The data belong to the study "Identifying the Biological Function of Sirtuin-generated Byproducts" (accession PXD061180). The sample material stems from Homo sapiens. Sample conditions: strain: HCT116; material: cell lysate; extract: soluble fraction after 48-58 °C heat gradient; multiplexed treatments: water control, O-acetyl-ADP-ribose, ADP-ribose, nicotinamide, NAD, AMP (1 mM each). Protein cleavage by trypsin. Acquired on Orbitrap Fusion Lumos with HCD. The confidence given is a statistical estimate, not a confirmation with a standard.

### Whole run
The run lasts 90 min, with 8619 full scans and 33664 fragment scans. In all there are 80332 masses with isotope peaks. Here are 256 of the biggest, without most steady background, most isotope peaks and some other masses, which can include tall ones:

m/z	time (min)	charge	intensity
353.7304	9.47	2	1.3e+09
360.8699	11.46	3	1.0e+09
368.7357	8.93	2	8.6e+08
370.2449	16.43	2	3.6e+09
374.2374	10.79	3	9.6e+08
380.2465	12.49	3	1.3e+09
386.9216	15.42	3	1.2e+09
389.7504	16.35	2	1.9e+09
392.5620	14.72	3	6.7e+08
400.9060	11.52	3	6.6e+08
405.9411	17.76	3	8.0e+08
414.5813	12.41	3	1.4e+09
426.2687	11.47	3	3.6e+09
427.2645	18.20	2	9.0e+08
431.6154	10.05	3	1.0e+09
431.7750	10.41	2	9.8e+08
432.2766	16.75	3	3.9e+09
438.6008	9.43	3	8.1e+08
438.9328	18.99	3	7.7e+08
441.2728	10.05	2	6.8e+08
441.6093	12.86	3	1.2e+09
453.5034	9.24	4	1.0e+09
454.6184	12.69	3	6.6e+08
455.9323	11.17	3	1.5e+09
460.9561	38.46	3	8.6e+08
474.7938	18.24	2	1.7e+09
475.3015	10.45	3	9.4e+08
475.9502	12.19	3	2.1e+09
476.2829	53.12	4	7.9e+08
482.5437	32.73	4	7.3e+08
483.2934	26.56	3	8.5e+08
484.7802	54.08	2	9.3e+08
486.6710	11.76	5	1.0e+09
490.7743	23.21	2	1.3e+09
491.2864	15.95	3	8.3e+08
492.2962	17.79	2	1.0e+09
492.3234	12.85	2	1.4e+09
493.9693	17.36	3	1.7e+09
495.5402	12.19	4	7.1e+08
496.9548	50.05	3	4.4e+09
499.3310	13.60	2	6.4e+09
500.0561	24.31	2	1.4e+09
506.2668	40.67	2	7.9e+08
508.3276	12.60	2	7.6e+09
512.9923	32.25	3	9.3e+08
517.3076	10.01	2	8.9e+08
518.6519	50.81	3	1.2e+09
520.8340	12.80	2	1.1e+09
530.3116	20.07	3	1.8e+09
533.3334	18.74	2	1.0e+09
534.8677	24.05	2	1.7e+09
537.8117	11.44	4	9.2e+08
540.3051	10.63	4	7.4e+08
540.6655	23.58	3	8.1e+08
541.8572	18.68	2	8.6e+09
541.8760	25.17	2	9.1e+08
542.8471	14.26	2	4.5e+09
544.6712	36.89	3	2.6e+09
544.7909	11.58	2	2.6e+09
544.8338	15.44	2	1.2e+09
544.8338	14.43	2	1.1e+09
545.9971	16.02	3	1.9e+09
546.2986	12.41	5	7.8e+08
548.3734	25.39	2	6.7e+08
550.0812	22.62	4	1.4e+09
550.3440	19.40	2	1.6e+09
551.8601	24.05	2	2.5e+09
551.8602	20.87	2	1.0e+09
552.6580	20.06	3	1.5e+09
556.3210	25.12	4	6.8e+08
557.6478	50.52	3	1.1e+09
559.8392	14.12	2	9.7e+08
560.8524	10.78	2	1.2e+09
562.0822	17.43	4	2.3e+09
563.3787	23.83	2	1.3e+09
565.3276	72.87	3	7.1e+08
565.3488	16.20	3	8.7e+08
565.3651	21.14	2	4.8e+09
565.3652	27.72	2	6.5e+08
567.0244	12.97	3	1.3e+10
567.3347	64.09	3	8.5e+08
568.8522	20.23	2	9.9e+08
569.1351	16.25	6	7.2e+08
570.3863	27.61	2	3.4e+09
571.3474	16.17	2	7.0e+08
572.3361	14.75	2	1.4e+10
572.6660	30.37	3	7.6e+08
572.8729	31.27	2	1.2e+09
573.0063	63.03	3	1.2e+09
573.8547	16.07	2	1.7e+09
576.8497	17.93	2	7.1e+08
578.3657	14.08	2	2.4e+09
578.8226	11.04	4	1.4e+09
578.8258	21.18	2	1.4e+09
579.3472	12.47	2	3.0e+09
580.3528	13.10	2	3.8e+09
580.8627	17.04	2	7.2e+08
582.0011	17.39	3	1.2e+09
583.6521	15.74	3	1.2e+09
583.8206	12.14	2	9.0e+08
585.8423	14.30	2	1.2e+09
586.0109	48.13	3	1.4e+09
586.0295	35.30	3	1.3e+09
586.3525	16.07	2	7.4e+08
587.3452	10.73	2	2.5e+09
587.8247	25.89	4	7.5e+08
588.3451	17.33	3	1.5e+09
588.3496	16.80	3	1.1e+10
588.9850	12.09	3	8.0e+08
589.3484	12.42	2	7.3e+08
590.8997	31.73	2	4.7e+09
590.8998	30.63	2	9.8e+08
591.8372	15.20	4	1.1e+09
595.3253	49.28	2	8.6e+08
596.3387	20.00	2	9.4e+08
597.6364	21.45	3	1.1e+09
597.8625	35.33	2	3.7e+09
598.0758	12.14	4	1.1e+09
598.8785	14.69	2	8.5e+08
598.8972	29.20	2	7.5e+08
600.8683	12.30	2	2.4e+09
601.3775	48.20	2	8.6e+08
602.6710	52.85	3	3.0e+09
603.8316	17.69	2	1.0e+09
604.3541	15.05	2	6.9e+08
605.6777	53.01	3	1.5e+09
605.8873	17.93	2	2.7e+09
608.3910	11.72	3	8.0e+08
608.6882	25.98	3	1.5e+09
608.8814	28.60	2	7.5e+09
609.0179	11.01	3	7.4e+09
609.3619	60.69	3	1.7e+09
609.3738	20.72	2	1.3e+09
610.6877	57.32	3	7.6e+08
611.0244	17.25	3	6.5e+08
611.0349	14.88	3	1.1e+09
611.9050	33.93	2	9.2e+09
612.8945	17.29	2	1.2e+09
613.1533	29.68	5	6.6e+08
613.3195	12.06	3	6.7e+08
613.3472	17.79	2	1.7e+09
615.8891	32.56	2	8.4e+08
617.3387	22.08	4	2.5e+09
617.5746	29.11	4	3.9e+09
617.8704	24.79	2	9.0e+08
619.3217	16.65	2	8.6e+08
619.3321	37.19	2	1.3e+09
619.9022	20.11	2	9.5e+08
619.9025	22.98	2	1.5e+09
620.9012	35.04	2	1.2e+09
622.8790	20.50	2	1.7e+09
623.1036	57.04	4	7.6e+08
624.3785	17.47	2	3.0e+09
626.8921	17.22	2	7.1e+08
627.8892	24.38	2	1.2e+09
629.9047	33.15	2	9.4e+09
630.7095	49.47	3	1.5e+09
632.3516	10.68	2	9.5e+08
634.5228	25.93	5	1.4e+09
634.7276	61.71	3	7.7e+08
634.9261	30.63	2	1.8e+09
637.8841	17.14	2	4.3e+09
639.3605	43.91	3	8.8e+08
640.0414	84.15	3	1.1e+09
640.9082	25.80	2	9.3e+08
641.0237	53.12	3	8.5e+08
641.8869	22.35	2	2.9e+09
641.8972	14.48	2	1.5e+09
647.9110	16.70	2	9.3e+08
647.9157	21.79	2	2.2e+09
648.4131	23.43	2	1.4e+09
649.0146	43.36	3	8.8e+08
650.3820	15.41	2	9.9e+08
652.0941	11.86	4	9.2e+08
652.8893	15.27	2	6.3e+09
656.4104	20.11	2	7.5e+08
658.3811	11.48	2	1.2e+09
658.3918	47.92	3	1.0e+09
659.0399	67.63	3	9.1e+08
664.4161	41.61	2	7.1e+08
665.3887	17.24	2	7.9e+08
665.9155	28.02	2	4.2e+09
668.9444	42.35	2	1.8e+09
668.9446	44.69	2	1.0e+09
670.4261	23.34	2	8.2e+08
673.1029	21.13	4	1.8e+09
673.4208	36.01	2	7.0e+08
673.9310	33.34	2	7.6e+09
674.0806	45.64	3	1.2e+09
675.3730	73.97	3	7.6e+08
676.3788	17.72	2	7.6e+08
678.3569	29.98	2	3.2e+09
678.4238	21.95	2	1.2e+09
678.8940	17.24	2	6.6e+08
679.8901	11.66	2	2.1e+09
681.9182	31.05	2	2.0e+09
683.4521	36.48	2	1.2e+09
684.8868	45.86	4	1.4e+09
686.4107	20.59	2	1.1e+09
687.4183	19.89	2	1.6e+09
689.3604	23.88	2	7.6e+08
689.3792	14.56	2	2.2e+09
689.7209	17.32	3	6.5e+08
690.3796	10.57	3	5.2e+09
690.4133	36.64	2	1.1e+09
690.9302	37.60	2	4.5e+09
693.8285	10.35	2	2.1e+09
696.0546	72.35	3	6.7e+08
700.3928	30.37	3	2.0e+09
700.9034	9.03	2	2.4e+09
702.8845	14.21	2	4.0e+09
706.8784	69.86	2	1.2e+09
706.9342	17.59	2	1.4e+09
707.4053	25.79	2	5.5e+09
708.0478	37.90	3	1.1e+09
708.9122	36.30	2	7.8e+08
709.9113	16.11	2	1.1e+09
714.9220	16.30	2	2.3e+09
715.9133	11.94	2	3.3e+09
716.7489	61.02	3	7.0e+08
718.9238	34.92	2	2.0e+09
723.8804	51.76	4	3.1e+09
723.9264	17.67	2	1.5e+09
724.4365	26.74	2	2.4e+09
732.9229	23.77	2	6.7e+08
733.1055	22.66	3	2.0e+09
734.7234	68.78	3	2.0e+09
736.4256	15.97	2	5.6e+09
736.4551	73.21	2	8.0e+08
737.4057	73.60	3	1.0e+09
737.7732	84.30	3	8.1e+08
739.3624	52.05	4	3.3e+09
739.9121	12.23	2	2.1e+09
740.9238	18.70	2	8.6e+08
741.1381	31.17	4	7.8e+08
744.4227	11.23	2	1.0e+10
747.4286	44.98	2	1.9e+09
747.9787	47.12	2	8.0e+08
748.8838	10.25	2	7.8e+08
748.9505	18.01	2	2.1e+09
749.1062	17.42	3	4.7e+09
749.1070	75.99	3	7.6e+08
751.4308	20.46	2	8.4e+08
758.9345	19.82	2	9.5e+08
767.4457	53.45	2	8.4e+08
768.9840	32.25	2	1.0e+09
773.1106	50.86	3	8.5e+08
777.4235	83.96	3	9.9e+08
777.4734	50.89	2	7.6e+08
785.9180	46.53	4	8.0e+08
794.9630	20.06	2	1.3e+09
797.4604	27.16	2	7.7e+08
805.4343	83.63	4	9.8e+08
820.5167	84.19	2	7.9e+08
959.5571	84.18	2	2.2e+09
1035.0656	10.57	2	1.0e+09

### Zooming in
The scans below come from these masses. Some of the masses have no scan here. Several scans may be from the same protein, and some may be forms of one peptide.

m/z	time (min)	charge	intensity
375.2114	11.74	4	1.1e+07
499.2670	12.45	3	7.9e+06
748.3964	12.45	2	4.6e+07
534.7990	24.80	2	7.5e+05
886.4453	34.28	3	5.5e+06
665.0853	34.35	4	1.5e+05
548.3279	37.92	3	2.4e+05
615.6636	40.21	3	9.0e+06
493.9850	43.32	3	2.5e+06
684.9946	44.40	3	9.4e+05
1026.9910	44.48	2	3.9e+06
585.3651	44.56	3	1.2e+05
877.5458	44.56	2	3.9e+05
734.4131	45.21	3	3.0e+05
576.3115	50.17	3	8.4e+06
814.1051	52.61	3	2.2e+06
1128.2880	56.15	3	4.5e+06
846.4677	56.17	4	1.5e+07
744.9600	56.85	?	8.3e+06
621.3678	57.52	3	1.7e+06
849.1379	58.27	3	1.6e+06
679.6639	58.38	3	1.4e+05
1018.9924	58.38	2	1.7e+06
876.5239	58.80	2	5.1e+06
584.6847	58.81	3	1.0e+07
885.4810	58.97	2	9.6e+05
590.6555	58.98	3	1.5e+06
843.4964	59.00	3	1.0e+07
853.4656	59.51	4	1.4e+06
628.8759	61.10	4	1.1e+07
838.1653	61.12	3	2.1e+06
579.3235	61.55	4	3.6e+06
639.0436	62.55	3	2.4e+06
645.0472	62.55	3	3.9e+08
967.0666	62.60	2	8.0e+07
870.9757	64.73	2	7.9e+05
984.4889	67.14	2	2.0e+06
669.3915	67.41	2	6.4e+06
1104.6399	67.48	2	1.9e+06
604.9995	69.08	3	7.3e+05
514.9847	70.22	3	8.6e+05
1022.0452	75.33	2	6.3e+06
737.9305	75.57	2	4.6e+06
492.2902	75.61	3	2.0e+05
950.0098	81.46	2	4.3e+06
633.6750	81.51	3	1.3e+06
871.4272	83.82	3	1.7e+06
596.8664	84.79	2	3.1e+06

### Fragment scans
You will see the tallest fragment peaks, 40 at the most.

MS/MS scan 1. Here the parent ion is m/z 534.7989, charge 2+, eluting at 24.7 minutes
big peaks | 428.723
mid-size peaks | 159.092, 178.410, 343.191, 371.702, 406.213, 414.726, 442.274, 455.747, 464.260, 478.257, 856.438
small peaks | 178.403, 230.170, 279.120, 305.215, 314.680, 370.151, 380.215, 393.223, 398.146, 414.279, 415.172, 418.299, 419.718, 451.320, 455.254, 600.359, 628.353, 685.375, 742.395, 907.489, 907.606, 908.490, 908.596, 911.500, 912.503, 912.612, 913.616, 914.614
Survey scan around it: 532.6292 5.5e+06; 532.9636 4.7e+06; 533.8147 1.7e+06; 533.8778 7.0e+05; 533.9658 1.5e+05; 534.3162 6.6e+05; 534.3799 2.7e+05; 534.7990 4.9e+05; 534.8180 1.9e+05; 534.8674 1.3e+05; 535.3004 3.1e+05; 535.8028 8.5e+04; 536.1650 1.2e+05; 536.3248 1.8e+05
Plausible peptides: unidentified

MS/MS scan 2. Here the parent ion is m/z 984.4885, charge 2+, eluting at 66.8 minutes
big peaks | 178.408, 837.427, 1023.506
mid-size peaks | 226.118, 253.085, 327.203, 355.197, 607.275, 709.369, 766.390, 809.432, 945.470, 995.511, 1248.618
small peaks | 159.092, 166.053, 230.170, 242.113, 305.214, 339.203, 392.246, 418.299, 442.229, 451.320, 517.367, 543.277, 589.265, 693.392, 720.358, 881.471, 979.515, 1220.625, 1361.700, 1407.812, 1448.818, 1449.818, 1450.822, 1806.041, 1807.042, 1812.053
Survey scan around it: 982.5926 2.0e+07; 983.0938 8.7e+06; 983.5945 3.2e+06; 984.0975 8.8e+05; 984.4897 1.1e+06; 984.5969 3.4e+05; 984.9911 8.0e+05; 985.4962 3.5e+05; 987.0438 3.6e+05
Plausible peptides:
#1 [TMTpro]-STSEGAWPQLPSGLSM[Oxidation] (firm)
Fragment annotation: y1 = 166.053, y2 = 253.085, y6 = 607.275, y7 = 720.358, y9 = 945.470, b1 = 392.246, b4 = 709.369, b5 = 766.390, b6 = 837.427, b7 = 1023.506, b9 = 1248.618, b10 = 1361.700, y6-CH4SO = 543.277, y6-H2O = 589.265, y9-CH4SO = 881.471, a6 = 809.432, a7 = 995.511, a9 = 1220.625, PQ internal = 226.118, PSG internal = 242.113, PQL internal = 339.203, LPSG internal = 355.197, PSGLS internal = 442.229, immonium W = 159.092, intact tag = 305.214

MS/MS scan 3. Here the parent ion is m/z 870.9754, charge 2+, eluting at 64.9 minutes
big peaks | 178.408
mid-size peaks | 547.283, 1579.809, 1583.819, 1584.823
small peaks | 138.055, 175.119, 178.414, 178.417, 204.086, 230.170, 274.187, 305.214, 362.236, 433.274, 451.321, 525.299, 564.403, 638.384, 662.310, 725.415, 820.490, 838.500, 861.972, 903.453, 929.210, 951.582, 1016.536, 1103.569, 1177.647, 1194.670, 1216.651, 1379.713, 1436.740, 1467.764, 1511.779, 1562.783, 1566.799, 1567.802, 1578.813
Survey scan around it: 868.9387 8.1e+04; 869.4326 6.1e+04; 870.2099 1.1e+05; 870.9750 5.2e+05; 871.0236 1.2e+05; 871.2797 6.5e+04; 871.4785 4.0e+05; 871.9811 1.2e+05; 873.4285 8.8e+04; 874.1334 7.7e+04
Plausible peptides:
#1 [TMTpro]-GYLSLLQDSGEVR (firm)
Fragment annotation: y1 = 175.119, y2 = 274.187, y5 = 547.283, y6 = 662.310, y8 = 903.453, y9 = 1016.536, y10 = 1103.569, y11 = 1216.651, y12 = 1379.713, b1 = 362.236, b2 = 525.299, b3 = 638.384, b4 = 725.415, b5 = 838.500, b6 = 951.582, b8 = 1194.670, b11 = 1467.764, b5-H2O = 820.490, b8-NH3 = 1177.647, prec-H2O++ = 861.972, intact tag = 305.214

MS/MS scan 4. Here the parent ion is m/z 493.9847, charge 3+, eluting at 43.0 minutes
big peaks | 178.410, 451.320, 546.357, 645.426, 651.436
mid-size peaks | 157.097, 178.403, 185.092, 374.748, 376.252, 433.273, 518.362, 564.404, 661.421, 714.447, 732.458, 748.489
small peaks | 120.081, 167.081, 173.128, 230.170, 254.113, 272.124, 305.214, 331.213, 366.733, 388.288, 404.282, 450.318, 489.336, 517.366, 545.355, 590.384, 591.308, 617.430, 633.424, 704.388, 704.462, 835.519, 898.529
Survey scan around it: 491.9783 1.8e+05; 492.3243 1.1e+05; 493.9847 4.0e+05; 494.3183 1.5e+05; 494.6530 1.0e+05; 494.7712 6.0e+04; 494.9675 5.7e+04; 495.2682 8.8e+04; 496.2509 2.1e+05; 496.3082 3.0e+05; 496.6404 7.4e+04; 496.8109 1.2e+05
Plausible peptides:
#1 [TMTpro]-AGLVSPSLK[TMTpro] (firm)
Fragment annotation: y1 = 451.320, y2 = 564.404, y3 = 651.436, y4 = 748.489, y4++ = 374.748, y5 = 835.519, b1 = 376.252, b2 = 433.273, b3 = 546.357, b4 = 645.426, b5 = 732.458, y3-H2O = 633.424, b5-H2O = 714.447, b7-H2O = 898.529, a3 = 518.362, a4 = 617.430, a5 = 704.462, SP-CO internal = 157.097, SP-H2O internal = 167.081, SP internal = 185.092, SPS-H2O internal = 254.113, SPS internal = 272.124, intact tag = 305.214

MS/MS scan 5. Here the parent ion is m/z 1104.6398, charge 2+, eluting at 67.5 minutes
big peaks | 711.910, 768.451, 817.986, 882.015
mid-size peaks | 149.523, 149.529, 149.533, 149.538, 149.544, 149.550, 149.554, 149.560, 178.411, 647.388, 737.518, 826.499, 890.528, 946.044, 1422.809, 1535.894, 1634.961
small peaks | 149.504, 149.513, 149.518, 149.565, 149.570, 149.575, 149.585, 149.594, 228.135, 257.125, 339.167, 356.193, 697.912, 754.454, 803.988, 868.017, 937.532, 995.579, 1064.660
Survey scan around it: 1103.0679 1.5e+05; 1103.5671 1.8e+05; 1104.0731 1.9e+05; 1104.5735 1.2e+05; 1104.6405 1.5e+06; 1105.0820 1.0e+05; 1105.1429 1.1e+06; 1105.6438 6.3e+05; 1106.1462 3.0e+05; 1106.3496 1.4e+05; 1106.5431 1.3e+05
Plausible peptides:
#1 [TMTpro]-K[TMTpro]PTETQELVQQVLS (firm)
Fragment annotation: b1 = 737.518, b4 = 1064.660, b7 = 1422.809, b7++ = 711.910, b8 = 1535.894, b8++ = 768.451, b9 = 1634.961, b9++ = 817.986, b10++ = 882.015, b11++ = 946.044, b12++ = 995.579, b11-NH3++ = 937.532, VQ internal = 228.135, QQ internal = 257.125, VQQ internal = 356.193

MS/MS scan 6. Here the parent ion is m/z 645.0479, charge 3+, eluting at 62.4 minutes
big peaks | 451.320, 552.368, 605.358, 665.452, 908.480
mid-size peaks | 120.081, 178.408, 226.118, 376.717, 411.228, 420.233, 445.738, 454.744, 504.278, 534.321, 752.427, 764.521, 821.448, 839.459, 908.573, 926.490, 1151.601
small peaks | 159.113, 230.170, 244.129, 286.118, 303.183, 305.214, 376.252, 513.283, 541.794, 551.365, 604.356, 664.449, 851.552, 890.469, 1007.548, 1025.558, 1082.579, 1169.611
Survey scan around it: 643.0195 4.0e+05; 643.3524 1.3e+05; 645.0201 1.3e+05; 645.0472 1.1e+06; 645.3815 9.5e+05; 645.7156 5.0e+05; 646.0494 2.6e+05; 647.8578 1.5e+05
Plausible peptides:
#1 [TMTpro]-ASAAFSSVGSVITK[TMTpro] (firm)
Fragment annotation: y1 = 451.320, y2 = 552.368, y3 = 665.452, y4 = 764.521, y5 = 851.552, y6 = 908.573, b1 = 376.252, b3 = 534.321, b4 = 605.358, b5 = 752.427, b6 = 839.459, b7 = 926.490, b8 = 1025.558, b9 = 1082.579, b10 = 1169.611, b6-H2O = 821.448, b7-H2O = 908.480, b8-H2O = 1007.548, b10-H2O = 1151.601, SVG-H2O internal = 226.118, SVG internal = 244.129, immonium F = 120.081, intact tag = 305.214

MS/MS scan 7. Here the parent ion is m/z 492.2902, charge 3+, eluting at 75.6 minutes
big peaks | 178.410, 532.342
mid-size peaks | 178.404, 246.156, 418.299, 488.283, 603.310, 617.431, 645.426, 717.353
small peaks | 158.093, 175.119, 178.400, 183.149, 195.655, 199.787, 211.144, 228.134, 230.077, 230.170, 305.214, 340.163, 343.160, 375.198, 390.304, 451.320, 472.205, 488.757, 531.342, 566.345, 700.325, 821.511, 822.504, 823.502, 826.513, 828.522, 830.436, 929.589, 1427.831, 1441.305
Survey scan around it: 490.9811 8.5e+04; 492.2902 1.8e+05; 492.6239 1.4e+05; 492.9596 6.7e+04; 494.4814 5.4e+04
Plausible peptides:
#1 [TMTpro]-INLLNDLEAR (firm)
Fragment annotation: y1 = 175.119, y2 = 246.156, y3 = 375.198, y4 = 488.283, y5 = 603.310, y6 = 717.353, y7 = 830.436, b1 = 418.299, b2 = 532.342, b3 = 645.426, y1-NH3 = 158.093, y6-NH3 = 700.325, a1 = 390.304, a3 = 617.431, NL internal = 228.134, ND internal = 230.077, LND internal = 343.160, NDLE internal = 472.205, intact tag = 305.214

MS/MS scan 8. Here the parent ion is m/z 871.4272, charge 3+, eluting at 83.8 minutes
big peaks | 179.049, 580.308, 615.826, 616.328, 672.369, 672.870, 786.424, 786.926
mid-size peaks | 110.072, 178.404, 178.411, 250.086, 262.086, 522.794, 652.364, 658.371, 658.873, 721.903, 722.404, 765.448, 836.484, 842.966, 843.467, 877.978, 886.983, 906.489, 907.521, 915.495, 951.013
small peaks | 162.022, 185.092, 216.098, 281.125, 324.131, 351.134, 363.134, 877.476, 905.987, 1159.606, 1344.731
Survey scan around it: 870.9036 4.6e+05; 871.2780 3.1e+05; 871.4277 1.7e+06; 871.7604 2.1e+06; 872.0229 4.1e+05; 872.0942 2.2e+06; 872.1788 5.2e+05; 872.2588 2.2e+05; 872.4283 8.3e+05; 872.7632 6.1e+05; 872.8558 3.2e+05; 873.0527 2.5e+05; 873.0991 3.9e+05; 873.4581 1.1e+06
Plausible peptides:
#1 [TMTpro]-FEALAAHDALVELSGAM[Oxidation]NTTAC[Carbamidomethyl] (firm)
Fragment annotation: y1 = 179.049, y2 = 250.086, y3 = 351.134, b3 = 652.364, b4 = 765.448, b5 = 836.484, b6 = 907.521, b7++ = 522.794, b8 = 1159.606, b8++ = 580.308, b9++ = 615.826, b10++ = 672.369, b11++ = 721.903, b12++ = 786.424, b13++ = 842.966, b14-H2O++ = 877.476, b15-H2O++ = 905.987, NT internal = 216.098, M[Oxidation]N internal = 262.086, AHD internal = 324.131, M[Oxidation]NT internal = 363.134, immonium H = 110.072, b9++ M+1 = 616.328, b10++ M+1 = 672.870, b11++ M+1 = 722.404, b12++ M+1 = 786.926, b13++ M+1 = 843.467, b14-H2O++ M+1 = 877.978

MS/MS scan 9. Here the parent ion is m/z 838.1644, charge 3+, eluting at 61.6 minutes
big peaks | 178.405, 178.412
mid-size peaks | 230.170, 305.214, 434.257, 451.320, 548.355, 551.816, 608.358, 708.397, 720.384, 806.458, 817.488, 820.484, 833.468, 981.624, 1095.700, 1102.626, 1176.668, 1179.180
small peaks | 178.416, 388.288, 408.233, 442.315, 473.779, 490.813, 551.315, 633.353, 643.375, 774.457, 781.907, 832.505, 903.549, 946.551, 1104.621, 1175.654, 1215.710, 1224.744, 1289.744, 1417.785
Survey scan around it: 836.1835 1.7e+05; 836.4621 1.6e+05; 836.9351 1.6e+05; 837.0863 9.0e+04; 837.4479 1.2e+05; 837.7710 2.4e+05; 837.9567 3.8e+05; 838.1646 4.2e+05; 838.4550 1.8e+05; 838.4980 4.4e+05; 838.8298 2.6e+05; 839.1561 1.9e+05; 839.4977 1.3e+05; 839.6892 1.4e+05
Plausible peptides:
#1 [TMTpro]-EAQSLISAAIEPDK[TMTpro]K[TMTpro] (firm)
Fragment annotation: y1 = 451.320, y2++ = 442.315, y4 = 1095.700, y4++ = 548.355, y5 = 1224.744, b1 = 434.257, b3 = 633.353, b4 = 720.384, b5 = 833.468, b6 = 946.551, b8 = 1104.621, b9 = 1175.654, b11 = 1417.785, y3-NH3 = 981.624, intact tag = 305.214

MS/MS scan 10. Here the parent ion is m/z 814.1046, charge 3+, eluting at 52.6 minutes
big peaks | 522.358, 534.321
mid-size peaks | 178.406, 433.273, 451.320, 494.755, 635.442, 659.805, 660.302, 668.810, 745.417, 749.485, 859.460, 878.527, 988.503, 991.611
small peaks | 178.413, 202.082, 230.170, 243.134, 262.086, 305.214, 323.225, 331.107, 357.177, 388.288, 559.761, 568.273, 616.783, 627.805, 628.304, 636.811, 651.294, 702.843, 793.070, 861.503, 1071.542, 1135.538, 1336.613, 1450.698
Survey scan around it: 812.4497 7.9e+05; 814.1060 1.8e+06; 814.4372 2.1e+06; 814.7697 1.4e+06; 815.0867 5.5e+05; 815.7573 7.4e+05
Plausible peptides:
#1 [TMTpro]-QTPNNEM[Oxidation]NSLLENIAK[TMTpro] (firm)
Fragment annotation: y1 = 451.320, y2 = 522.358, y3 = 635.442, y4 = 749.485, y5 = 878.527, y6 = 991.611, b1 = 433.273, b2 = 534.321, b4 = 745.417, b5 = 859.460, b6 = 988.503, b7 = 1135.538, b9 = 1336.613, y5-NH3 = 861.503, b7-CH4SO = 1071.542, NS internal = 202.082, LE internal = 243.134, M[Oxidation]N internal = 262.086, LEN internal = 357.177, intact tag = 305.214

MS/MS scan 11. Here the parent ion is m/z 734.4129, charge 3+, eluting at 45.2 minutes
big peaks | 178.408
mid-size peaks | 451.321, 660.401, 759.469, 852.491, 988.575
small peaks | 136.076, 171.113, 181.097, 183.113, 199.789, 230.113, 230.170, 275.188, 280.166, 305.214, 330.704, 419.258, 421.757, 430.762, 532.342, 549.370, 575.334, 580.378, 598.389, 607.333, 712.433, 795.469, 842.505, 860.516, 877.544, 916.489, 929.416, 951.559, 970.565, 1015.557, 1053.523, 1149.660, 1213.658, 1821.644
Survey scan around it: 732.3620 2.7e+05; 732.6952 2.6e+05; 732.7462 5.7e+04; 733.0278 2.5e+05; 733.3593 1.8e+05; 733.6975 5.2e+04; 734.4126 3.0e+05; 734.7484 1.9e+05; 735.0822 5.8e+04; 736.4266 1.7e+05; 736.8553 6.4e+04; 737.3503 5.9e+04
Plausible peptides:
#1 [TMTpro]-NLQVTQPTVGM[Oxidation]NFK[TMTpro] (firm)
Fragment annotation: y1 = 451.321, y2 = 598.389, y3 = 712.433, y5 = 916.489, y6 = 1015.557, y8 = 1213.658, y8++ = 607.333, b1 = 419.258, b2 = 532.342, b3 = 660.401, b4 = 759.469, b5 = 860.516, b6 = 988.575, y2-H2O = 580.378, y4-CH4SO = 795.469, y5-CH4SO = 852.491, y6-CH4SO = 951.559, y8-CH4SO = 1149.660, y8-CH4SO++ = 575.334, b5-H2O = 842.505, b6-H2O = 970.565, TQ internal = 230.113, intact tag = 305.214

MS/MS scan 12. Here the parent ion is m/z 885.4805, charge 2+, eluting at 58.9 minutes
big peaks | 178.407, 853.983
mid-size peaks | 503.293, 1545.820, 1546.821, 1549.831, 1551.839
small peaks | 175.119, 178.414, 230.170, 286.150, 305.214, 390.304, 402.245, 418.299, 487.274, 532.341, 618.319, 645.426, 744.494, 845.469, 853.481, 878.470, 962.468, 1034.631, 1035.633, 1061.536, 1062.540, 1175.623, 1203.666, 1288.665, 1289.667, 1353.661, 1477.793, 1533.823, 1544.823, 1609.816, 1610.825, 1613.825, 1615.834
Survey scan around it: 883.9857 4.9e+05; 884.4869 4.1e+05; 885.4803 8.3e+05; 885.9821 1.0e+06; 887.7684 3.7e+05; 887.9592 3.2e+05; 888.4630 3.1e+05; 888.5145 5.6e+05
Plausible peptides:
#1 [TMTpro]-LNLVGGM[Oxidation]FDTVQR (firm)
Fragment annotation: y1 = 175.119, y3 = 402.245, y4 = 503.293, y5 = 618.319, b1 = 418.299, b2 = 532.341, b3 = 645.426, b4 = 744.494, y2-NH3 = 286.150, y9-CH4SO = 962.468, y10-CH4SO = 1061.536, y12-CH4SO = 1288.665, b9-CH4SO = 1203.666, a1 = 390.304, prec-CH4SO++ = 853.481, intact tag = 305.214, y10-CH4SO M+1 = 1062.540

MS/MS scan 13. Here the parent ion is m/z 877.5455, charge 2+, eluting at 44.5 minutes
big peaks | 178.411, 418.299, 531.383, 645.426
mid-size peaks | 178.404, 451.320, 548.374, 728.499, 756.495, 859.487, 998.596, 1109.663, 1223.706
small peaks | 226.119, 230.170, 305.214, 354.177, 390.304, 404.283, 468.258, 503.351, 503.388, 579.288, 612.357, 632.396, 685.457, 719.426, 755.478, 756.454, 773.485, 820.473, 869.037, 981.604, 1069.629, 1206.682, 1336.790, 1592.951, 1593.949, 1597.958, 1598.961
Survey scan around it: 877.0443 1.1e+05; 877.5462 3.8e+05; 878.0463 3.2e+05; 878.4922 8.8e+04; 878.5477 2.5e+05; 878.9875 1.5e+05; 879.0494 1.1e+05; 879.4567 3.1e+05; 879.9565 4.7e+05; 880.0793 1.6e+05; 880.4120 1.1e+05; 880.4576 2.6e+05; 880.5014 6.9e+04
Plausible peptides:
#1 [TMTpro]-LLPGAPQQPPK[TMTpro] (firm)
Fragment annotation: y1 = 451.320, y2 = 548.374, y3 = 645.426, y4 = 773.485, y6 = 998.596, y7 = 1069.629, y9 = 1223.706, y9++ = 612.357, y10 = 1336.790, b1 = 418.299, b2 = 531.383, b4 = 685.457, b5 = 756.495, b7 = 981.604, b8 = 1109.663, y4-H2O = 755.478, y4-NH3 = 756.454, y9-NH3 = 1206.682, a1 = 390.304, a2 = 503.388, a5 = 728.499, prec-NH3++ = 869.037, PQ internal = 226.119, PQQ internal = 354.177, PGAPQQ internal = 579.288, intact tag = 305.214

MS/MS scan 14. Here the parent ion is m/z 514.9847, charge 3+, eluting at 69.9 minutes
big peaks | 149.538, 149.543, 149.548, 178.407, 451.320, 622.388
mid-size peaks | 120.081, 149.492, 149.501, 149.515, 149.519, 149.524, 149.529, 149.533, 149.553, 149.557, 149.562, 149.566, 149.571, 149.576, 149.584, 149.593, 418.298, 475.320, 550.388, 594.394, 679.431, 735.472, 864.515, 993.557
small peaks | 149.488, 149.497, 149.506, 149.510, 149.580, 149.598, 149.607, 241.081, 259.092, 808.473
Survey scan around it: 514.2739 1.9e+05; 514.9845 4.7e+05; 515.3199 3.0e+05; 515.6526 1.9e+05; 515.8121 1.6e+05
Plausible peptides:
#1 [TMTpro]-IGFIEEVK[TMTpro] (firm)
Fragment annotation: y1 = 451.320, y2 = 550.388, y3 = 679.431, y4 = 808.473, b1 = 418.298, b2 = 475.320, b3 = 622.388, b4 = 735.472, b5 = 864.515, b6 = 993.557, a3 = 594.394, immonium F = 120.081

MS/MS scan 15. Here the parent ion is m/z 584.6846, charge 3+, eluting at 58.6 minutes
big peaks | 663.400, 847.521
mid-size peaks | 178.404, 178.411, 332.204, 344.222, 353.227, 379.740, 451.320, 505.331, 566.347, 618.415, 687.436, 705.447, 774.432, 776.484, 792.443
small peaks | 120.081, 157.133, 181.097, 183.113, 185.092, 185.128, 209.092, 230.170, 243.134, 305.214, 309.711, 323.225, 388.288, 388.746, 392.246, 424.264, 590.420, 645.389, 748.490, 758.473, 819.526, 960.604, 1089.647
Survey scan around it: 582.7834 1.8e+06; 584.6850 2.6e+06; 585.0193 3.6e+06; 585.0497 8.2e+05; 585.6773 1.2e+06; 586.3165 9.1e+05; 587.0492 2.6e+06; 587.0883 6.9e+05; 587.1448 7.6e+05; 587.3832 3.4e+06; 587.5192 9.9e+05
Plausible peptides:
#1 [TMTpro]-SLISAAIEPDK[TMTpro] (firm)
Fragment annotation: y1 = 451.320, y2 = 566.347, y3 = 663.400, y3++ = 332.204, y4 = 792.443, b1 = 392.246, b2 = 505.331, b3 = 618.415, b4 = 705.447, b5 = 776.484, b6 = 847.521, b7 = 960.604, b8 = 1089.647, y3-H2O = 645.389, y4-H2O = 774.432, b4-H2O = 687.436, b5-H2O = 758.473, a3 = 590.420, a5 = 748.490, a6 = 819.526, AI-CO internal = 157.133, AI internal = 185.128, IE internal = 243.134, intact tag = 305.214

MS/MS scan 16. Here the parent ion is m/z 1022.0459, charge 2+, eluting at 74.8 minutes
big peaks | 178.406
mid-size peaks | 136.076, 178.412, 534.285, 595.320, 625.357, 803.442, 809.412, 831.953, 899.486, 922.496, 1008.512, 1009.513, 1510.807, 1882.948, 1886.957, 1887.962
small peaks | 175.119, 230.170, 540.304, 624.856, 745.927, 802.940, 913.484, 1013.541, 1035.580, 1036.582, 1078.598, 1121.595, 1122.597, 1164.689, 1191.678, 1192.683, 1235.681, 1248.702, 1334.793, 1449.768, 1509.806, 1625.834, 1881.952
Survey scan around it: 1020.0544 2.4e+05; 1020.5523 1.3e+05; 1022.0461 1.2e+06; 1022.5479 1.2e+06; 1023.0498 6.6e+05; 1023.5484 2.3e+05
Plausible peptides:
#1 [TMTpro]-RNDFQLIGIQDGYLS (fair)
Fragment annotation: b6 = 1078.598, b7 = 1191.678, b8 = 1248.702, b8++ = 624.856, b11++ = 802.940, prec-NH3++ = 1013.541, immonium Y = 136.076, b8++ M+1 = 625.357, b7 M+1 = 1192.683

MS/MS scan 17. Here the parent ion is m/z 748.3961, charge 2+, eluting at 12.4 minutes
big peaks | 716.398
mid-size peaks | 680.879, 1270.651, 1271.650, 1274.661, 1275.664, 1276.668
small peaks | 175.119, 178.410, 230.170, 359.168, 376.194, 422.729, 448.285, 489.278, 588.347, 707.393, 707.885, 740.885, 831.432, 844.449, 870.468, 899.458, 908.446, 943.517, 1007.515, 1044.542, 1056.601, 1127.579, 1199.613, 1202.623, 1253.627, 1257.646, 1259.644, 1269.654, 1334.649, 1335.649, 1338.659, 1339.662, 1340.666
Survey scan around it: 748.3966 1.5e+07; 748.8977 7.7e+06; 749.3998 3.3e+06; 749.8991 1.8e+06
Plausible peptides:
#1 [TMTpro]-M[Oxidation]NVNEVISNR (good)
Fragment annotation: y1 = 175.119, y3 = 376.194, y4 = 489.278, y5 = 588.347, y7 = 831.432, y9 = 1044.542, b5 = 908.446, b6 = 1007.515, y3-NH3 = 359.168, b5-CH4SO = 844.449, b6-CH4SO = 943.517, b7-CH4SO = 1056.601, prec-CH4SO++ = 716.398

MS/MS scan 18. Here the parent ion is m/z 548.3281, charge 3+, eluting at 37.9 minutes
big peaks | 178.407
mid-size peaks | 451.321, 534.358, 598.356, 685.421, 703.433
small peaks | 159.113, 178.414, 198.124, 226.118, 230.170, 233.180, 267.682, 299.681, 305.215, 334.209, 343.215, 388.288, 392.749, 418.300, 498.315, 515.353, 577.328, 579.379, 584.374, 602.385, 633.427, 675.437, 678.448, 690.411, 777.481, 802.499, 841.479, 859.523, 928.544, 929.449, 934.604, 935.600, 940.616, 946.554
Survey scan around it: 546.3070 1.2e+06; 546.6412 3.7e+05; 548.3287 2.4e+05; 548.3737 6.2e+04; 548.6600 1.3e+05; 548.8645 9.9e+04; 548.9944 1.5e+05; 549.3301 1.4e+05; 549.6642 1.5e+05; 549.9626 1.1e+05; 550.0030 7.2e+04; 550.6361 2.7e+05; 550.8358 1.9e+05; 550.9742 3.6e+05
Plausible peptides:
#1 [TMTpro]-PLSTVGSVM[Oxidation]K[TMTpro] (firm)
Fragment annotation: y1 = 451.321, y2 = 598.356, y2++ = 299.681, y5 = 841.479, b2 = 515.353, b3 = 602.385, b4 = 703.433, b5 = 802.499, b6 = 859.523, b7 = 946.554, y2-CH4SO = 534.358, y2-CH4SO++ = 267.682, y3-CH4SO = 633.427, y5-CH4SO = 777.481, b3-H2O = 584.374, b4-H2O = 685.421, b7-H2O = 928.544, a4 = 675.437, intact tag = 305.215

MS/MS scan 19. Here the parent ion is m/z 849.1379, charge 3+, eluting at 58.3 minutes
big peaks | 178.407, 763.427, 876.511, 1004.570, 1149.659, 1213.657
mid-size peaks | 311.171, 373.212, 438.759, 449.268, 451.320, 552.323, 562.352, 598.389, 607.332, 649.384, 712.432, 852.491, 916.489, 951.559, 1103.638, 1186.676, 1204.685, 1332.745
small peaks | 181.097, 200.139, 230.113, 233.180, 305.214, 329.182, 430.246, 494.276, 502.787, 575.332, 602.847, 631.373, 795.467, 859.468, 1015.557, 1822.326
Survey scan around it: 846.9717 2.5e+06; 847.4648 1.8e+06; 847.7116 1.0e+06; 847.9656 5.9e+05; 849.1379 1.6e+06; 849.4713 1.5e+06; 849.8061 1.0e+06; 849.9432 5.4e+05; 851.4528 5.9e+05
Compared with scan 11, this peptide measures about 344.17 Da heavier. Recurring here: that scan's y1, y2, y3, y5, y6, y8 and y8++. Shifted by that mass: scan 11's b1 to 763.427 (b5 here), b2 to 876.511 (b6 here), b3 to 1004.570 (b7 here), b4 to 1103.638 (b8 here), b5 to 1204.685 (b9 here).
Plausible peptides:
#1 [TMTpro]-GSLSNLQVTQPTVGM[Oxidation]NFK[TMTpro] (firm)
Fragment annotation: y1 = 451.320, y2 = 598.389, y3 = 712.432, y4 = 859.468, y5 = 916.489, y6 = 1015.557, y8 = 1213.657, y8++ = 607.332, b2 = 449.268, b3 = 562.352, b4 = 649.384, b5 = 763.427, b6 = 876.511, b7 = 1004.570, b8 = 1103.638, b9 = 1204.685, b10 = 1332.745, y4-CH4SO = 795.467, y5-CH4SO = 852.491, y6-CH4SO = 951.559, y8-CH4SO = 1149.659, y8-CH4SO++ = 575.332, b4-H2O = 631.373, b9-H2O = 1186.676, TQ internal = 230.113, QVT-H2O internal = 311.171, QVT internal = 329.182, intact tag = 305.214

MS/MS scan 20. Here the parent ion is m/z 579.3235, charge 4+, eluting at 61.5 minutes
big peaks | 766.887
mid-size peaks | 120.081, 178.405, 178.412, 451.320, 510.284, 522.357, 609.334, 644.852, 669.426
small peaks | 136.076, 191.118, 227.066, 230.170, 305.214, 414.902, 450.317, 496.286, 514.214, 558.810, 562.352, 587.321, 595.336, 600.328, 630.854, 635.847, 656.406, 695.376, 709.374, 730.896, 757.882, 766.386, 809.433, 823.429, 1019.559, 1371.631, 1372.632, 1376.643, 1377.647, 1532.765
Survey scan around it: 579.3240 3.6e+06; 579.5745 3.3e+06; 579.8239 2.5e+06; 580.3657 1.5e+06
Plausible peptides:
#1 [TMTpro]-NRPEAFPTAEDIFAK[TMTpro] (firm)
Fragment annotation: y1 = 451.320, y2 = 522.357, y3 = 669.426, b6 = 1019.559, b6++ = 510.284, b7++ = 558.810, b8++ = 609.334, b9++ = 644.852, b10++ = 709.374, b11 = 1532.765, b11++ = 766.887, b12++ = 823.429, b8-H2O++ = 600.328, b9-H2O++ = 635.847, b11-H2O++ = 757.882, PTAED internal = 514.214, immonium F = 120.081, intact tag = 305.214

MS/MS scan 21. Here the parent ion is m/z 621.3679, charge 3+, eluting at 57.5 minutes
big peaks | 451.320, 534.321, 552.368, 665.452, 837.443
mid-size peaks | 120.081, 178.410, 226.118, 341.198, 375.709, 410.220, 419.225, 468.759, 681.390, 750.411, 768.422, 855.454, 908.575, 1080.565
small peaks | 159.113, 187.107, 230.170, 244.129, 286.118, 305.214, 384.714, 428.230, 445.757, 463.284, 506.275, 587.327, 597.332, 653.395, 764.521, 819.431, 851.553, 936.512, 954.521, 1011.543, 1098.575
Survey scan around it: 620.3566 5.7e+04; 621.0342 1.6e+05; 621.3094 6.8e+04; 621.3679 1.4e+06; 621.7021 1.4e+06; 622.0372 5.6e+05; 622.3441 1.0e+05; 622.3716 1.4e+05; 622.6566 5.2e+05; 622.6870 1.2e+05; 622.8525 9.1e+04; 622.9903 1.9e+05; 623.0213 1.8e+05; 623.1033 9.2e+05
Against scan 6, this peptide measures about 71.04 Da lighter. Recurring here: scan 6's y1, y2, y3, y4, y5 and y6. Shifted by that mass: that scan's b3 to 463.284 (b2 here), b4 to 534.321 (b3 here), b5 to 681.390 (b4 here), b6 to 768.422 (b5 here), b7 to 855.454 (b6 here).
Plausible peptides:
#1 [TMTpro]-SAAFSSVGSVITK[TMTpro] (firm)
Fragment annotation: y1 = 451.320, y2 = 552.368, y3 = 665.452, y4 = 764.521, y5 = 851.553, y6 = 908.575, b2 = 463.284, b3 = 534.321, b4 = 681.390, b5 = 768.422, b6 = 855.454, b7 = 954.521, b8 = 1011.543, b9 = 1098.575, b5-H2O = 750.411, b6-H2O = 837.443, b7-H2O = 936.512, b9-H2O = 1080.565, a4 = 653.395, SV-CO internal = 159.113, SV internal = 187.107, SVG-H2O internal = 226.118, SVG internal = 244.129, immonium F = 120.081, intact tag = 305.214

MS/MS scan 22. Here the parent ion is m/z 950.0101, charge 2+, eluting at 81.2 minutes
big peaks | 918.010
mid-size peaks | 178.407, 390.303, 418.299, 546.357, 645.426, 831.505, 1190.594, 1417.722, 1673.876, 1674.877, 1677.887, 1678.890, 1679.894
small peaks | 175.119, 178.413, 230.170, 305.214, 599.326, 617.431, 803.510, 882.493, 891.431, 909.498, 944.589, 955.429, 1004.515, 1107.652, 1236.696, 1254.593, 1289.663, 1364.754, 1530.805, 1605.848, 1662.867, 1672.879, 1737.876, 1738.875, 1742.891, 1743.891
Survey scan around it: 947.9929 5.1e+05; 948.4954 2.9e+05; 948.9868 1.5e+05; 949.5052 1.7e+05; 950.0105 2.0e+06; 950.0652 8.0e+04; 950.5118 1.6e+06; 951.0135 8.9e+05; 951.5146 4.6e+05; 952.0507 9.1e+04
Plausible peptides:
#1 [TMTpro]-IQVWLYEQVNM[Oxidation]R (firm)
Fragment annotation: y1 = 175.119, y7 = 955.429, y9 = 1254.593, b1 = 418.299, b2 = 546.357, b3 = 645.426, b4 = 831.505, b5 = 944.589, b6 = 1107.652, b7 = 1236.696, b8 = 1364.754, y5-CH4SO = 599.326, y7-CH4SO = 891.431, y8-CH4SO = 1004.515, y9-CH4SO = 1190.594, y10-CH4SO = 1289.663, y11-CH4SO = 1417.722, a1 = 390.303, a3 = 617.431, a4 = 803.510, prec-CH4SO++ = 918.010, intact tag = 305.214

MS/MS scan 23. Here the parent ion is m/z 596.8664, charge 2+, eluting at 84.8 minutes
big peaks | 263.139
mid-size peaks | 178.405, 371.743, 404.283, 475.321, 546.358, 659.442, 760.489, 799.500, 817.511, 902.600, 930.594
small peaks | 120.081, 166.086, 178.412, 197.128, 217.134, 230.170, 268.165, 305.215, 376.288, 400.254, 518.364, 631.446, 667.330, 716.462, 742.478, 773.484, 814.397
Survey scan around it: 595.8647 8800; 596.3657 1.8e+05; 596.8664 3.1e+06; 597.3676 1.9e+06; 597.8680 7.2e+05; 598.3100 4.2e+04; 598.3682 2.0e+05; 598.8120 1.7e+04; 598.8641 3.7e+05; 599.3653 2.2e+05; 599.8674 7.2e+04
Plausible peptides:
#1 [TMTpro]-VAALTGLPF (firm)
Fragment annotation: y1 = 166.086, y2 = 263.139, b1 = 404.283, b2 = 475.321, b3 = 546.358, b4 = 659.442, b5 = 760.489, b6 = 817.511, b7 = 930.594, b5-H2O = 742.478, b6-H2O = 799.500, a1 = 376.288, a3 = 518.364, a4 = 631.446, a7 = 902.600, GLP internal = 268.165, immonium F = 120.081, intact tag = 305.215

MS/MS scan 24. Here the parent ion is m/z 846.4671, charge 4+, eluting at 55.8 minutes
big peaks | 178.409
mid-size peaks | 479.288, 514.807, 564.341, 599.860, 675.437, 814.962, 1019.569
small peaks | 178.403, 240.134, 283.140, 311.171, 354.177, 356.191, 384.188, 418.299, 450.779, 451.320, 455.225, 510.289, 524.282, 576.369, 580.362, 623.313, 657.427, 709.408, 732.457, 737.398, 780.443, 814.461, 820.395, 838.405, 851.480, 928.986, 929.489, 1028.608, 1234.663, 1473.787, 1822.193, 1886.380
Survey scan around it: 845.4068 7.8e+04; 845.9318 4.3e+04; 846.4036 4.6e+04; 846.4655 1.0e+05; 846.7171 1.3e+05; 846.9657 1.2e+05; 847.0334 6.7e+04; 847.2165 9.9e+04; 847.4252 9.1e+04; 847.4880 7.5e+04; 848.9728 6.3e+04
Plausible peptides:
#1 [TMTpro]-LASVPAGGAVAVSAAPGSAAPAAGSAPAAAEEK[TMTpro] (good)
Fragment annotation: y1 = 451.320, y2 = 580.362, y3 = 709.408, y4 = 780.443, y5 = 851.480, y7 = 1019.569, y7++ = 510.289, y10 = 1234.663, y13 = 1473.787, y13++ = 737.398, y18++ = 928.986, b1 = 418.299, b3 = 576.369, b4 = 675.437, b9 = 1028.608, b4-H2O = 657.427, AAP internal = 240.134, PAGG internal = 283.140, AAPA internal = 311.171, PAGGA internal = 354.177, PGSAA internal = 384.188, PAAGSA internal = 455.225, y18++ M+1 = 929.489

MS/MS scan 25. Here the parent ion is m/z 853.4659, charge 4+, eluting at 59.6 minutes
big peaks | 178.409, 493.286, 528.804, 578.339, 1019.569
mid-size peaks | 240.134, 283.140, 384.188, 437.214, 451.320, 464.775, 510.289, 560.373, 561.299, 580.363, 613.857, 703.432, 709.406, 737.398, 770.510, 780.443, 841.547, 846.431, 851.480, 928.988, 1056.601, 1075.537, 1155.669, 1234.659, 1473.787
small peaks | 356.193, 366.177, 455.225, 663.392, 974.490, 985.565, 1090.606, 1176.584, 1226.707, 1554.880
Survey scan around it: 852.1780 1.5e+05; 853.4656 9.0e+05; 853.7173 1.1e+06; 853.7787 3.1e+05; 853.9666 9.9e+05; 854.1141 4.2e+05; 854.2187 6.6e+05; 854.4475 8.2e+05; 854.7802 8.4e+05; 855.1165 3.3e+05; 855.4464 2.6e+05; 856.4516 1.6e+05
Plausible peptides:
#1 [TMTpro]-LAS[Formyl]VPAGGAVAVSAAPGSAAPAAGSAPAAAEEK[TMTpro] (speculative)
Fragment annotation: y1 = 451.320, y2 = 580.363, y3 = 709.406, y4 = 780.443, y5 = 851.480, y7 = 1019.569, y7++ = 510.289, y8 = 1090.606, y10 = 1234.659, y13 = 1473.787, y13++ = 737.398, y18++ = 928.988, b4 = 703.432, b8 = 985.565, b9 = 1056.601, b10 = 1155.669, b11 = 1226.707, b15 = 1554.880, AAP internal = 240.134, PAGG internal = 283.140, PGSAA internal = 384.188, PAAGSA internal = 455.225

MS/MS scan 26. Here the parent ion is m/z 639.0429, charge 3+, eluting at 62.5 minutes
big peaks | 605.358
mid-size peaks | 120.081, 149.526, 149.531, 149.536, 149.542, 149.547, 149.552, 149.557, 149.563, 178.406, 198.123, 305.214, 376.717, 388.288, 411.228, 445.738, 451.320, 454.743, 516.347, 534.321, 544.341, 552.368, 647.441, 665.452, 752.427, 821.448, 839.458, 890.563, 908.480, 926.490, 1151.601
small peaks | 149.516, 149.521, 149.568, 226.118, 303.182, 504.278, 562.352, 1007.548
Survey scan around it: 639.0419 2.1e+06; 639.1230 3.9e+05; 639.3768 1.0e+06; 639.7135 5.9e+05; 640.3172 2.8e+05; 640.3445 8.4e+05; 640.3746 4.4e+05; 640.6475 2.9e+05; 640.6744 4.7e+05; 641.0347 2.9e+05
Plausible peptides: unknown

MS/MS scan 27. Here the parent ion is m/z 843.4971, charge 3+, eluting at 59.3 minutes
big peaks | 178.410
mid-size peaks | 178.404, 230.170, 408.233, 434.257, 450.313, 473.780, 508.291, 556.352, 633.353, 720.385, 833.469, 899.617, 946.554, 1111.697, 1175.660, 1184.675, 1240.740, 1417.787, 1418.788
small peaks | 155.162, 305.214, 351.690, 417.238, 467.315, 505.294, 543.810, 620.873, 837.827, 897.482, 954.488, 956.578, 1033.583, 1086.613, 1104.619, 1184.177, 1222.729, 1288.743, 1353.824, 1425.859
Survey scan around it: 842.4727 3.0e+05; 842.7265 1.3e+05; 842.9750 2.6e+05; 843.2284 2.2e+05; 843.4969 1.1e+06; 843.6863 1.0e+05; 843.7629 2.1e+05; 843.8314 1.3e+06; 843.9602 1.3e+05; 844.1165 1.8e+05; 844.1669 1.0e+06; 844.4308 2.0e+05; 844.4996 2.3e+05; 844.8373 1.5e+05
Against scan 9, the neutral mass is about 16.00 Da heavier. Recurring here: scan 9's b1, b3, b4, b5, b6, b8, b9 and b11. Shifted by that mass, divided by the ion's charge: that scan's y4 to 1111.697, y4++ to 556.352, y5 to 1240.740.
Plausible peptides:
#1 [TMTpro]-EAQSLISAAIEP[Oxidation]DK[TMTpro]K[TMTpro] (fair)
Fragment annotation: y4 = 1111.697, y4++ = 556.352, y5 = 1240.740, y5++ = 620.873, y6 = 1353.824, b1 = 434.257, b2 = 505.294, b3 = 633.353, b4 = 720.385, b5 = 833.469, b6 = 946.554, b7 = 1033.583, b8 = 1104.619, b9 = 1175.660, b10 = 1288.743, b11 = 1417.787, y5-H2O = 1222.729, b8-H2O = 1086.613, prec-NH3+++ = 837.827, intact tag = 305.214, b11 M+1 = 1418.788

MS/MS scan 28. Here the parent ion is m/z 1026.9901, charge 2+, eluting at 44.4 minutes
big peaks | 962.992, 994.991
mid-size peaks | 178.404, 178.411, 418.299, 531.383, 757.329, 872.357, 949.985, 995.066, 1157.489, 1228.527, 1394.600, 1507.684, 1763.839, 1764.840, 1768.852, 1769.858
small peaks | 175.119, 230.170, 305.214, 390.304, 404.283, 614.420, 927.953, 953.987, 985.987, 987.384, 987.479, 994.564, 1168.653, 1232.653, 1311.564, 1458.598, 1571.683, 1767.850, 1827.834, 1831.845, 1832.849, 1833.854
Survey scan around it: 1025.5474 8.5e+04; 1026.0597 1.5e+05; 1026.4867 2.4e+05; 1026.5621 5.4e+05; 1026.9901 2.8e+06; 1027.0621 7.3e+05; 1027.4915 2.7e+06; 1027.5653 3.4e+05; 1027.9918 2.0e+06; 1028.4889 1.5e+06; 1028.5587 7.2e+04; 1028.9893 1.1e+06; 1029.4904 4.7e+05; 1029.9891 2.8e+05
Plausible peptides:
#1 [TMTpro]-LLM[Oxidation]M[Oxidation]AGIDDC[Carbamidomethyl]YTSAR (firm)
Fragment annotation: y1 = 175.119, y6 = 757.329, y7 = 872.357, y8 = 987.384, y10 = 1157.489, y11 = 1228.527, b1 = 418.299, b2 = 531.383, y12-CH4SO = 1311.564, y13-CH4SO = 1458.598, y14-CH4SO = 1571.683, b3-CH4SO = 614.420, b9-CH4SO = 1232.653, a1 = 390.304, prec-CH4SO++ = 994.991, intact tag = 305.214

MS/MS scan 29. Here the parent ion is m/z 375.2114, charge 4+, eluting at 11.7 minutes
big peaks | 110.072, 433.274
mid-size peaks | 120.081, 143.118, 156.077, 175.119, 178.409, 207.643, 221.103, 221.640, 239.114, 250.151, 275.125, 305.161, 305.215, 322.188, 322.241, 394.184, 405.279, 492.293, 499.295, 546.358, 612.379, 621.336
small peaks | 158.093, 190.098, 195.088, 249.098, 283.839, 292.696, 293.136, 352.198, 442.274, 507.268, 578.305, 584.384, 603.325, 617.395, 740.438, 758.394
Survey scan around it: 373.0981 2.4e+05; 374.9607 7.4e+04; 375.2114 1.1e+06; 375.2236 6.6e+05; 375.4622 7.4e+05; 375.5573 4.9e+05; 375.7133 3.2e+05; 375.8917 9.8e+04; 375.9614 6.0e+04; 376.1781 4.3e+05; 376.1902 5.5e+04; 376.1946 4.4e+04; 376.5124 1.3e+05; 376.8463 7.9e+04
Plausible peptides:
#1 [TMTpro]-HGLQHEGIFR (firm)
Fragment annotation: y1 = 175.119, y2 = 322.188, y4 = 492.293, y5 = 621.336, y6 = 758.394, b1 = 442.274, b1++ = 221.640, b2 = 499.295, b2++ = 250.151, b3 = 612.379, b4 = 740.438, y1-NH3 = 158.093, y2-NH3 = 305.161, y5-H2O = 603.325, a3 = 584.384, immonium H = 110.072, immonium F = 120.081, intact tag = 305.215

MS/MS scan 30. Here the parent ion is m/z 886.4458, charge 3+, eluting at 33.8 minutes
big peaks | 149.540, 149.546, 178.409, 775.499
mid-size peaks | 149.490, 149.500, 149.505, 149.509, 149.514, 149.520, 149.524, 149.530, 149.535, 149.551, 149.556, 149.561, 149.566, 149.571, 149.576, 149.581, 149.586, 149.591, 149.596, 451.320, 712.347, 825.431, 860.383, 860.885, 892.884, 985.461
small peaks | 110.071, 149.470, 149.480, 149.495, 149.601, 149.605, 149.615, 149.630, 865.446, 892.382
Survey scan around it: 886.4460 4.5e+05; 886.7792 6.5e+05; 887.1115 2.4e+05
Plausible peptides:
#1 [TMTpro]-YEDIC[Carbamidomethyl]PSTHNM[Oxidation]DVPNIK[TMTpro] (good)
Fragment annotation: y1 = 451.320, y4 = 775.499, b3 = 712.347, b4 = 825.431, b5 = 985.461, b12++ = 892.382, immonium H = 110.071, b12++ M+1 = 892.884

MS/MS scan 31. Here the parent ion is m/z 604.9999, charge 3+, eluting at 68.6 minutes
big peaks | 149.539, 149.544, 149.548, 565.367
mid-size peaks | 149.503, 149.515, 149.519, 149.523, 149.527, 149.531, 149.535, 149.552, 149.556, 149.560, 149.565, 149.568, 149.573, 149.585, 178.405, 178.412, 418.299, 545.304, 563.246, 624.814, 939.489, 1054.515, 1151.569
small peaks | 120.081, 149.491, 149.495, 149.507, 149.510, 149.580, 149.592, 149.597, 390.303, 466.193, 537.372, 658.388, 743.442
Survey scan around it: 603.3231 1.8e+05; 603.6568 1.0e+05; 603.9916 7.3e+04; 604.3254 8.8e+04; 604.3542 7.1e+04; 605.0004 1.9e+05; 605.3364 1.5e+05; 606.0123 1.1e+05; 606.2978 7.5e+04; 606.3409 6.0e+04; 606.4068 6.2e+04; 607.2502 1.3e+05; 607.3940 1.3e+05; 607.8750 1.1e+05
Plausible peptides:
#1 [TMTpro]-LFPPDD[Dehydrated]SPLPVSSR (tentative)
#2 [TMTpro]-LFPPDDS[Dehydrated]PLPVSSR (speculative)
#3 [TMTpro]-LFPPD[Dehydrated]DSPLPVSSR (speculative)
The doubt is over which residue is modified.
Fragment annotation, assuming the first: y5 = 545.304, y6 = 658.388, y9 = 939.489, y10 = 1054.515, y11 = 1151.569, y12++ = 624.814, b1 = 418.299, b2 = 565.367, a1 = 390.303, a2 = 537.372, immonium F = 120.081

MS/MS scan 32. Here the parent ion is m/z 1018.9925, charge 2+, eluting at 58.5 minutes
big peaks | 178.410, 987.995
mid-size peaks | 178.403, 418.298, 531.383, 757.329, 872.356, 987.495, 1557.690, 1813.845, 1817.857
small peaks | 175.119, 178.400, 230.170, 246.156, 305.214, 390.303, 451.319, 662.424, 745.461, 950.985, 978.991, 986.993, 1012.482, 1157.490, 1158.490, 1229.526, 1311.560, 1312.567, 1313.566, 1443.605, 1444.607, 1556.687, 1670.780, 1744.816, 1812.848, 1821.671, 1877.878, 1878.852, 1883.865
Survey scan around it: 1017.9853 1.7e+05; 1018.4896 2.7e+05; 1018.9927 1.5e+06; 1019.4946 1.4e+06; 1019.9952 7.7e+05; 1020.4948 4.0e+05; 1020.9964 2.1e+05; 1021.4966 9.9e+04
Relative to scan 28, the neutral mass is about 16.00 Da lighter. The peaks in common include scan 28's b1, b2, y1, y6, y7 and y10.
Plausible peptides:
#1 [TMTpro]-LLMM[Oxidation]AGIDDC[Carbamidomethyl]YTSAR (firm)
Fragment annotation: y1 = 175.119, y2 = 246.156, y6 = 757.329, y7 = 872.356, y10 = 1157.490, b1 = 418.298, b2 = 531.383, b3 = 662.424, y12-CH4SO = 1311.560, b4-CH4SO = 745.461, a1 = 390.303, prec-CH4SO++ = 986.993, intact tag = 305.214, prec-CH4SO++ M+1 = 987.495, y12-CH4SO M+1 = 1312.567, y12-CH4SO M+2 = 1313.566

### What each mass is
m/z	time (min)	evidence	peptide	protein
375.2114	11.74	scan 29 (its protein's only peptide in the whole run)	[TMTpro]-HGLQHEGIFR	SRGAP2 (rests on one peptide)
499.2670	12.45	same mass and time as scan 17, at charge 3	[TMTpro]-M[Oxidation]NVNEVISNR	FH
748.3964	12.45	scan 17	[TMTpro]-M[Oxidation]NVNEVISNR	FH
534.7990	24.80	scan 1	no label	-
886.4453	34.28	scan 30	[TMTpro]-YEDIC[Carbamidomethyl]PSTHNM[Oxidation]DVPNIK[TMTpro]	EIF5A (or a close relative)
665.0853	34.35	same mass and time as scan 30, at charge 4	[TMTpro]-YEDIC[Carbamidomethyl]PSTHNM[Oxidation]DVPNIK[TMTpro]	EIF5A (or a close relative)
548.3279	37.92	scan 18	[TMTpro]-PLSTVGSVM[Oxidation]K[TMTpro]	AP1B1
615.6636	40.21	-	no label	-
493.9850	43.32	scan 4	[TMTpro]-AGLVSPSLK[TMTpro]	SRSF11
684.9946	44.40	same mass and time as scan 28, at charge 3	[TMTpro]-LLM[Oxidation]M[Oxidation]AGIDDC[Carbamidomethyl]YTSAR	RPS2
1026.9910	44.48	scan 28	[TMTpro]-LLM[Oxidation]M[Oxidation]AGIDDC[Carbamidomethyl]YTSAR	RPS2
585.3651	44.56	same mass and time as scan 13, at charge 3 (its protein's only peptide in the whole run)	[TMTpro]-LLPGAPQQPPK[TMTpro]	SYNJ2 (rests on one peptide)
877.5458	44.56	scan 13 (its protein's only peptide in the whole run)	[TMTpro]-LLPGAPQQPPK[TMTpro]	SYNJ2 (rests on one peptide)
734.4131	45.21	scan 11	[TMTpro]-NLQVTQPTVGM[Oxidation]NFK[TMTpro]	RPS17
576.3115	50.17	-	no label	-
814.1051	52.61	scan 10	[TMTpro]-QTPNNEM[Oxidation]NSLLENIAK[TMTpro]	MED12
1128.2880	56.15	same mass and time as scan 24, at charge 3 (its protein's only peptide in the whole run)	[TMTpro]-LASVPAGGAVAVSAAPGSAAPAAGSAPAAAEEK[TMTpro]	RPLP2 (rests on one peptide)
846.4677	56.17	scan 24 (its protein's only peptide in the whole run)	[TMTpro]-LASVPAGGAVAVSAAPGSAAPAAGSAPAAAEEK[TMTpro]	RPLP2 (rests on one peptide)
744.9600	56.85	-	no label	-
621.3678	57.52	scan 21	[TMTpro]-SAAFSSVGSVITK[TMTpro]	TPD52
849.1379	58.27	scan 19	[TMTpro]-GSLSNLQVTQPTVGM[Oxidation]NFK[TMTpro]	RPS17
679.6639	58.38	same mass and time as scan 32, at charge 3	[TMTpro]-LLMM[Oxidation]AGIDDC[Carbamidomethyl]YTSAR	RPS2
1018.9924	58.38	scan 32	[TMTpro]-LLMM[Oxidation]AGIDDC[Carbamidomethyl]YTSAR	RPS2
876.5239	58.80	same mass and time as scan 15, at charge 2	[TMTpro]-SLISAAIEPDK[TMTpro]	SRSF11
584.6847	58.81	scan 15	[TMTpro]-SLISAAIEPDK[TMTpro]	SRSF11
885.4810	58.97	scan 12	[TMTpro]-LNLVGGM[Oxidation]FDTVQR	MED12 (or a close relative)
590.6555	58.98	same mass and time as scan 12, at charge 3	[TMTpro]-LNLVGGM[Oxidation]FDTVQR	MED12 (or a close relative)
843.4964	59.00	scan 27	[TMTpro]-EAQSLISAAIEP[Oxidation]DK[TMTpro]K[TMTpro] (uncertain)	SRSF11, if the peptide is right
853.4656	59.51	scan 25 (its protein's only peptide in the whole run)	[TMTpro]-LAS[Formyl]VPAGGAVAVSAAPGSAAPAAGSAPAAAEEK[TMTpro] (only a guess)	RPLP2, if the peptide is right (rests on one peptide)
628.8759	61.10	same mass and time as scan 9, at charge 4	[TMTpro]-EAQSLISAAIEPDK[TMTpro]K[TMTpro]	SRSF11
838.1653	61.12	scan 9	[TMTpro]-EAQSLISAAIEPDK[TMTpro]K[TMTpro]	SRSF11
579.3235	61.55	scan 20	[TMTpro]-NRPEAFPTAEDIFAK[TMTpro]	MED12
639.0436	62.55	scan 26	no label	-
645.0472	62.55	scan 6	[TMTpro]-ASAAFSSVGSVITK[TMTpro]	TPD52
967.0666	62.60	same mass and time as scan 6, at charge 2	[TMTpro]-ASAAFSSVGSVITK[TMTpro]	TPD52
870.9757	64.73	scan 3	[TMTpro]-GYLSLLQDSGEVR	EIF5A
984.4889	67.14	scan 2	[TMTpro]-STSEGAWPQLPSGLSM[Oxidation]	GSDMD
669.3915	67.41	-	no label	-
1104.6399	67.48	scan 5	[TMTpro]-K[TMTpro]PTETQELVQQVLS	AP1B1
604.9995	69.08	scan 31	[TMTpro]-LFPPDD[Dehydrated]SPLPVSSR (site uncertain)	SRSF11
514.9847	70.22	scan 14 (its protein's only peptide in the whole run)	[TMTpro]-IGFIEEVK[TMTpro]	SERPINB12 (rests on one peptide)
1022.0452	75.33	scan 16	[TMTpro]-RNDFQLIGIQDGYLS (uncertain)	EIF5A (or a close relative), if the peptide is right
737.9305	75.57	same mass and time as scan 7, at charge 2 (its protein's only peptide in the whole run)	[TMTpro]-INLLNDLEAR	RAB11FIP4 (rests on one peptide)
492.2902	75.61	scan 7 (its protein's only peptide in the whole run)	[TMTpro]-INLLNDLEAR	RAB11FIP4 (rests on one peptide)
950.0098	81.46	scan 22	[TMTpro]-IQVWLYEQVNM[Oxidation]R	SNRPE
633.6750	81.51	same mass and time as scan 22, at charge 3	[TMTpro]-IQVWLYEQVNM[Oxidation]R	SNRPE
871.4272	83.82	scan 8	[TMTpro]-FEALAAHDALVELSGAM[Oxidation]NTTAC[Carbamidomethyl]	FH
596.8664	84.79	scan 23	[TMTpro]-VAALTGLPF	FH

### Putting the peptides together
- Scans 3 and 30: 2 peptides of Eukaryotic translation initiation factor 5A-1 (EIF5A, P63241). These scans cover residues 69-85 and 97-109 of its 154 residues. 1 of the peptides could also come from a close relative. Scan 16 may belong here too.
- Scans 4, 9, 15 and 31: 4 peptides of Serine/arginine-rich splicing factor 11 (SRSF11, Q05519). These scans cover residues 64-77, 203-211 and 228-242 of its 484 residues. Scan 27 may belong here too.
- Scans 5 and 18: 2 peptides of AP-1 complex subunit beta-1 (AP1B1, Q10567). These scans cover residues 495-508 and 796-805 of its 949 residues.
- Scans 6 and 21: 2 peptides of Tumor protein D52 (TPD52, P55327). These scans cover residues 150-163 of its 224 residues.
- Scans 8, 17 and 23: 3 peptides of Fumarate hydratase, mitochondrial (FH, P07954). These scans cover residues 151-160, 297-305 and 312-333 of its 510 residues.
- Scans 10, 12 and 20: 3 peptides of Mediator of RNA polymerase II transcription subunit 12 (MED12, Q93074). These scans cover residues 818-832, 1369-1384 and 1537-1549 of its 2177 residues. 1 of the peptides could also come from a close relative.
- Scans 11 and 19: 2 peptides of Small ribosomal subunit protein eS17 (RPS17, P08708). These scans cover residues 112-129 of its 135 residues.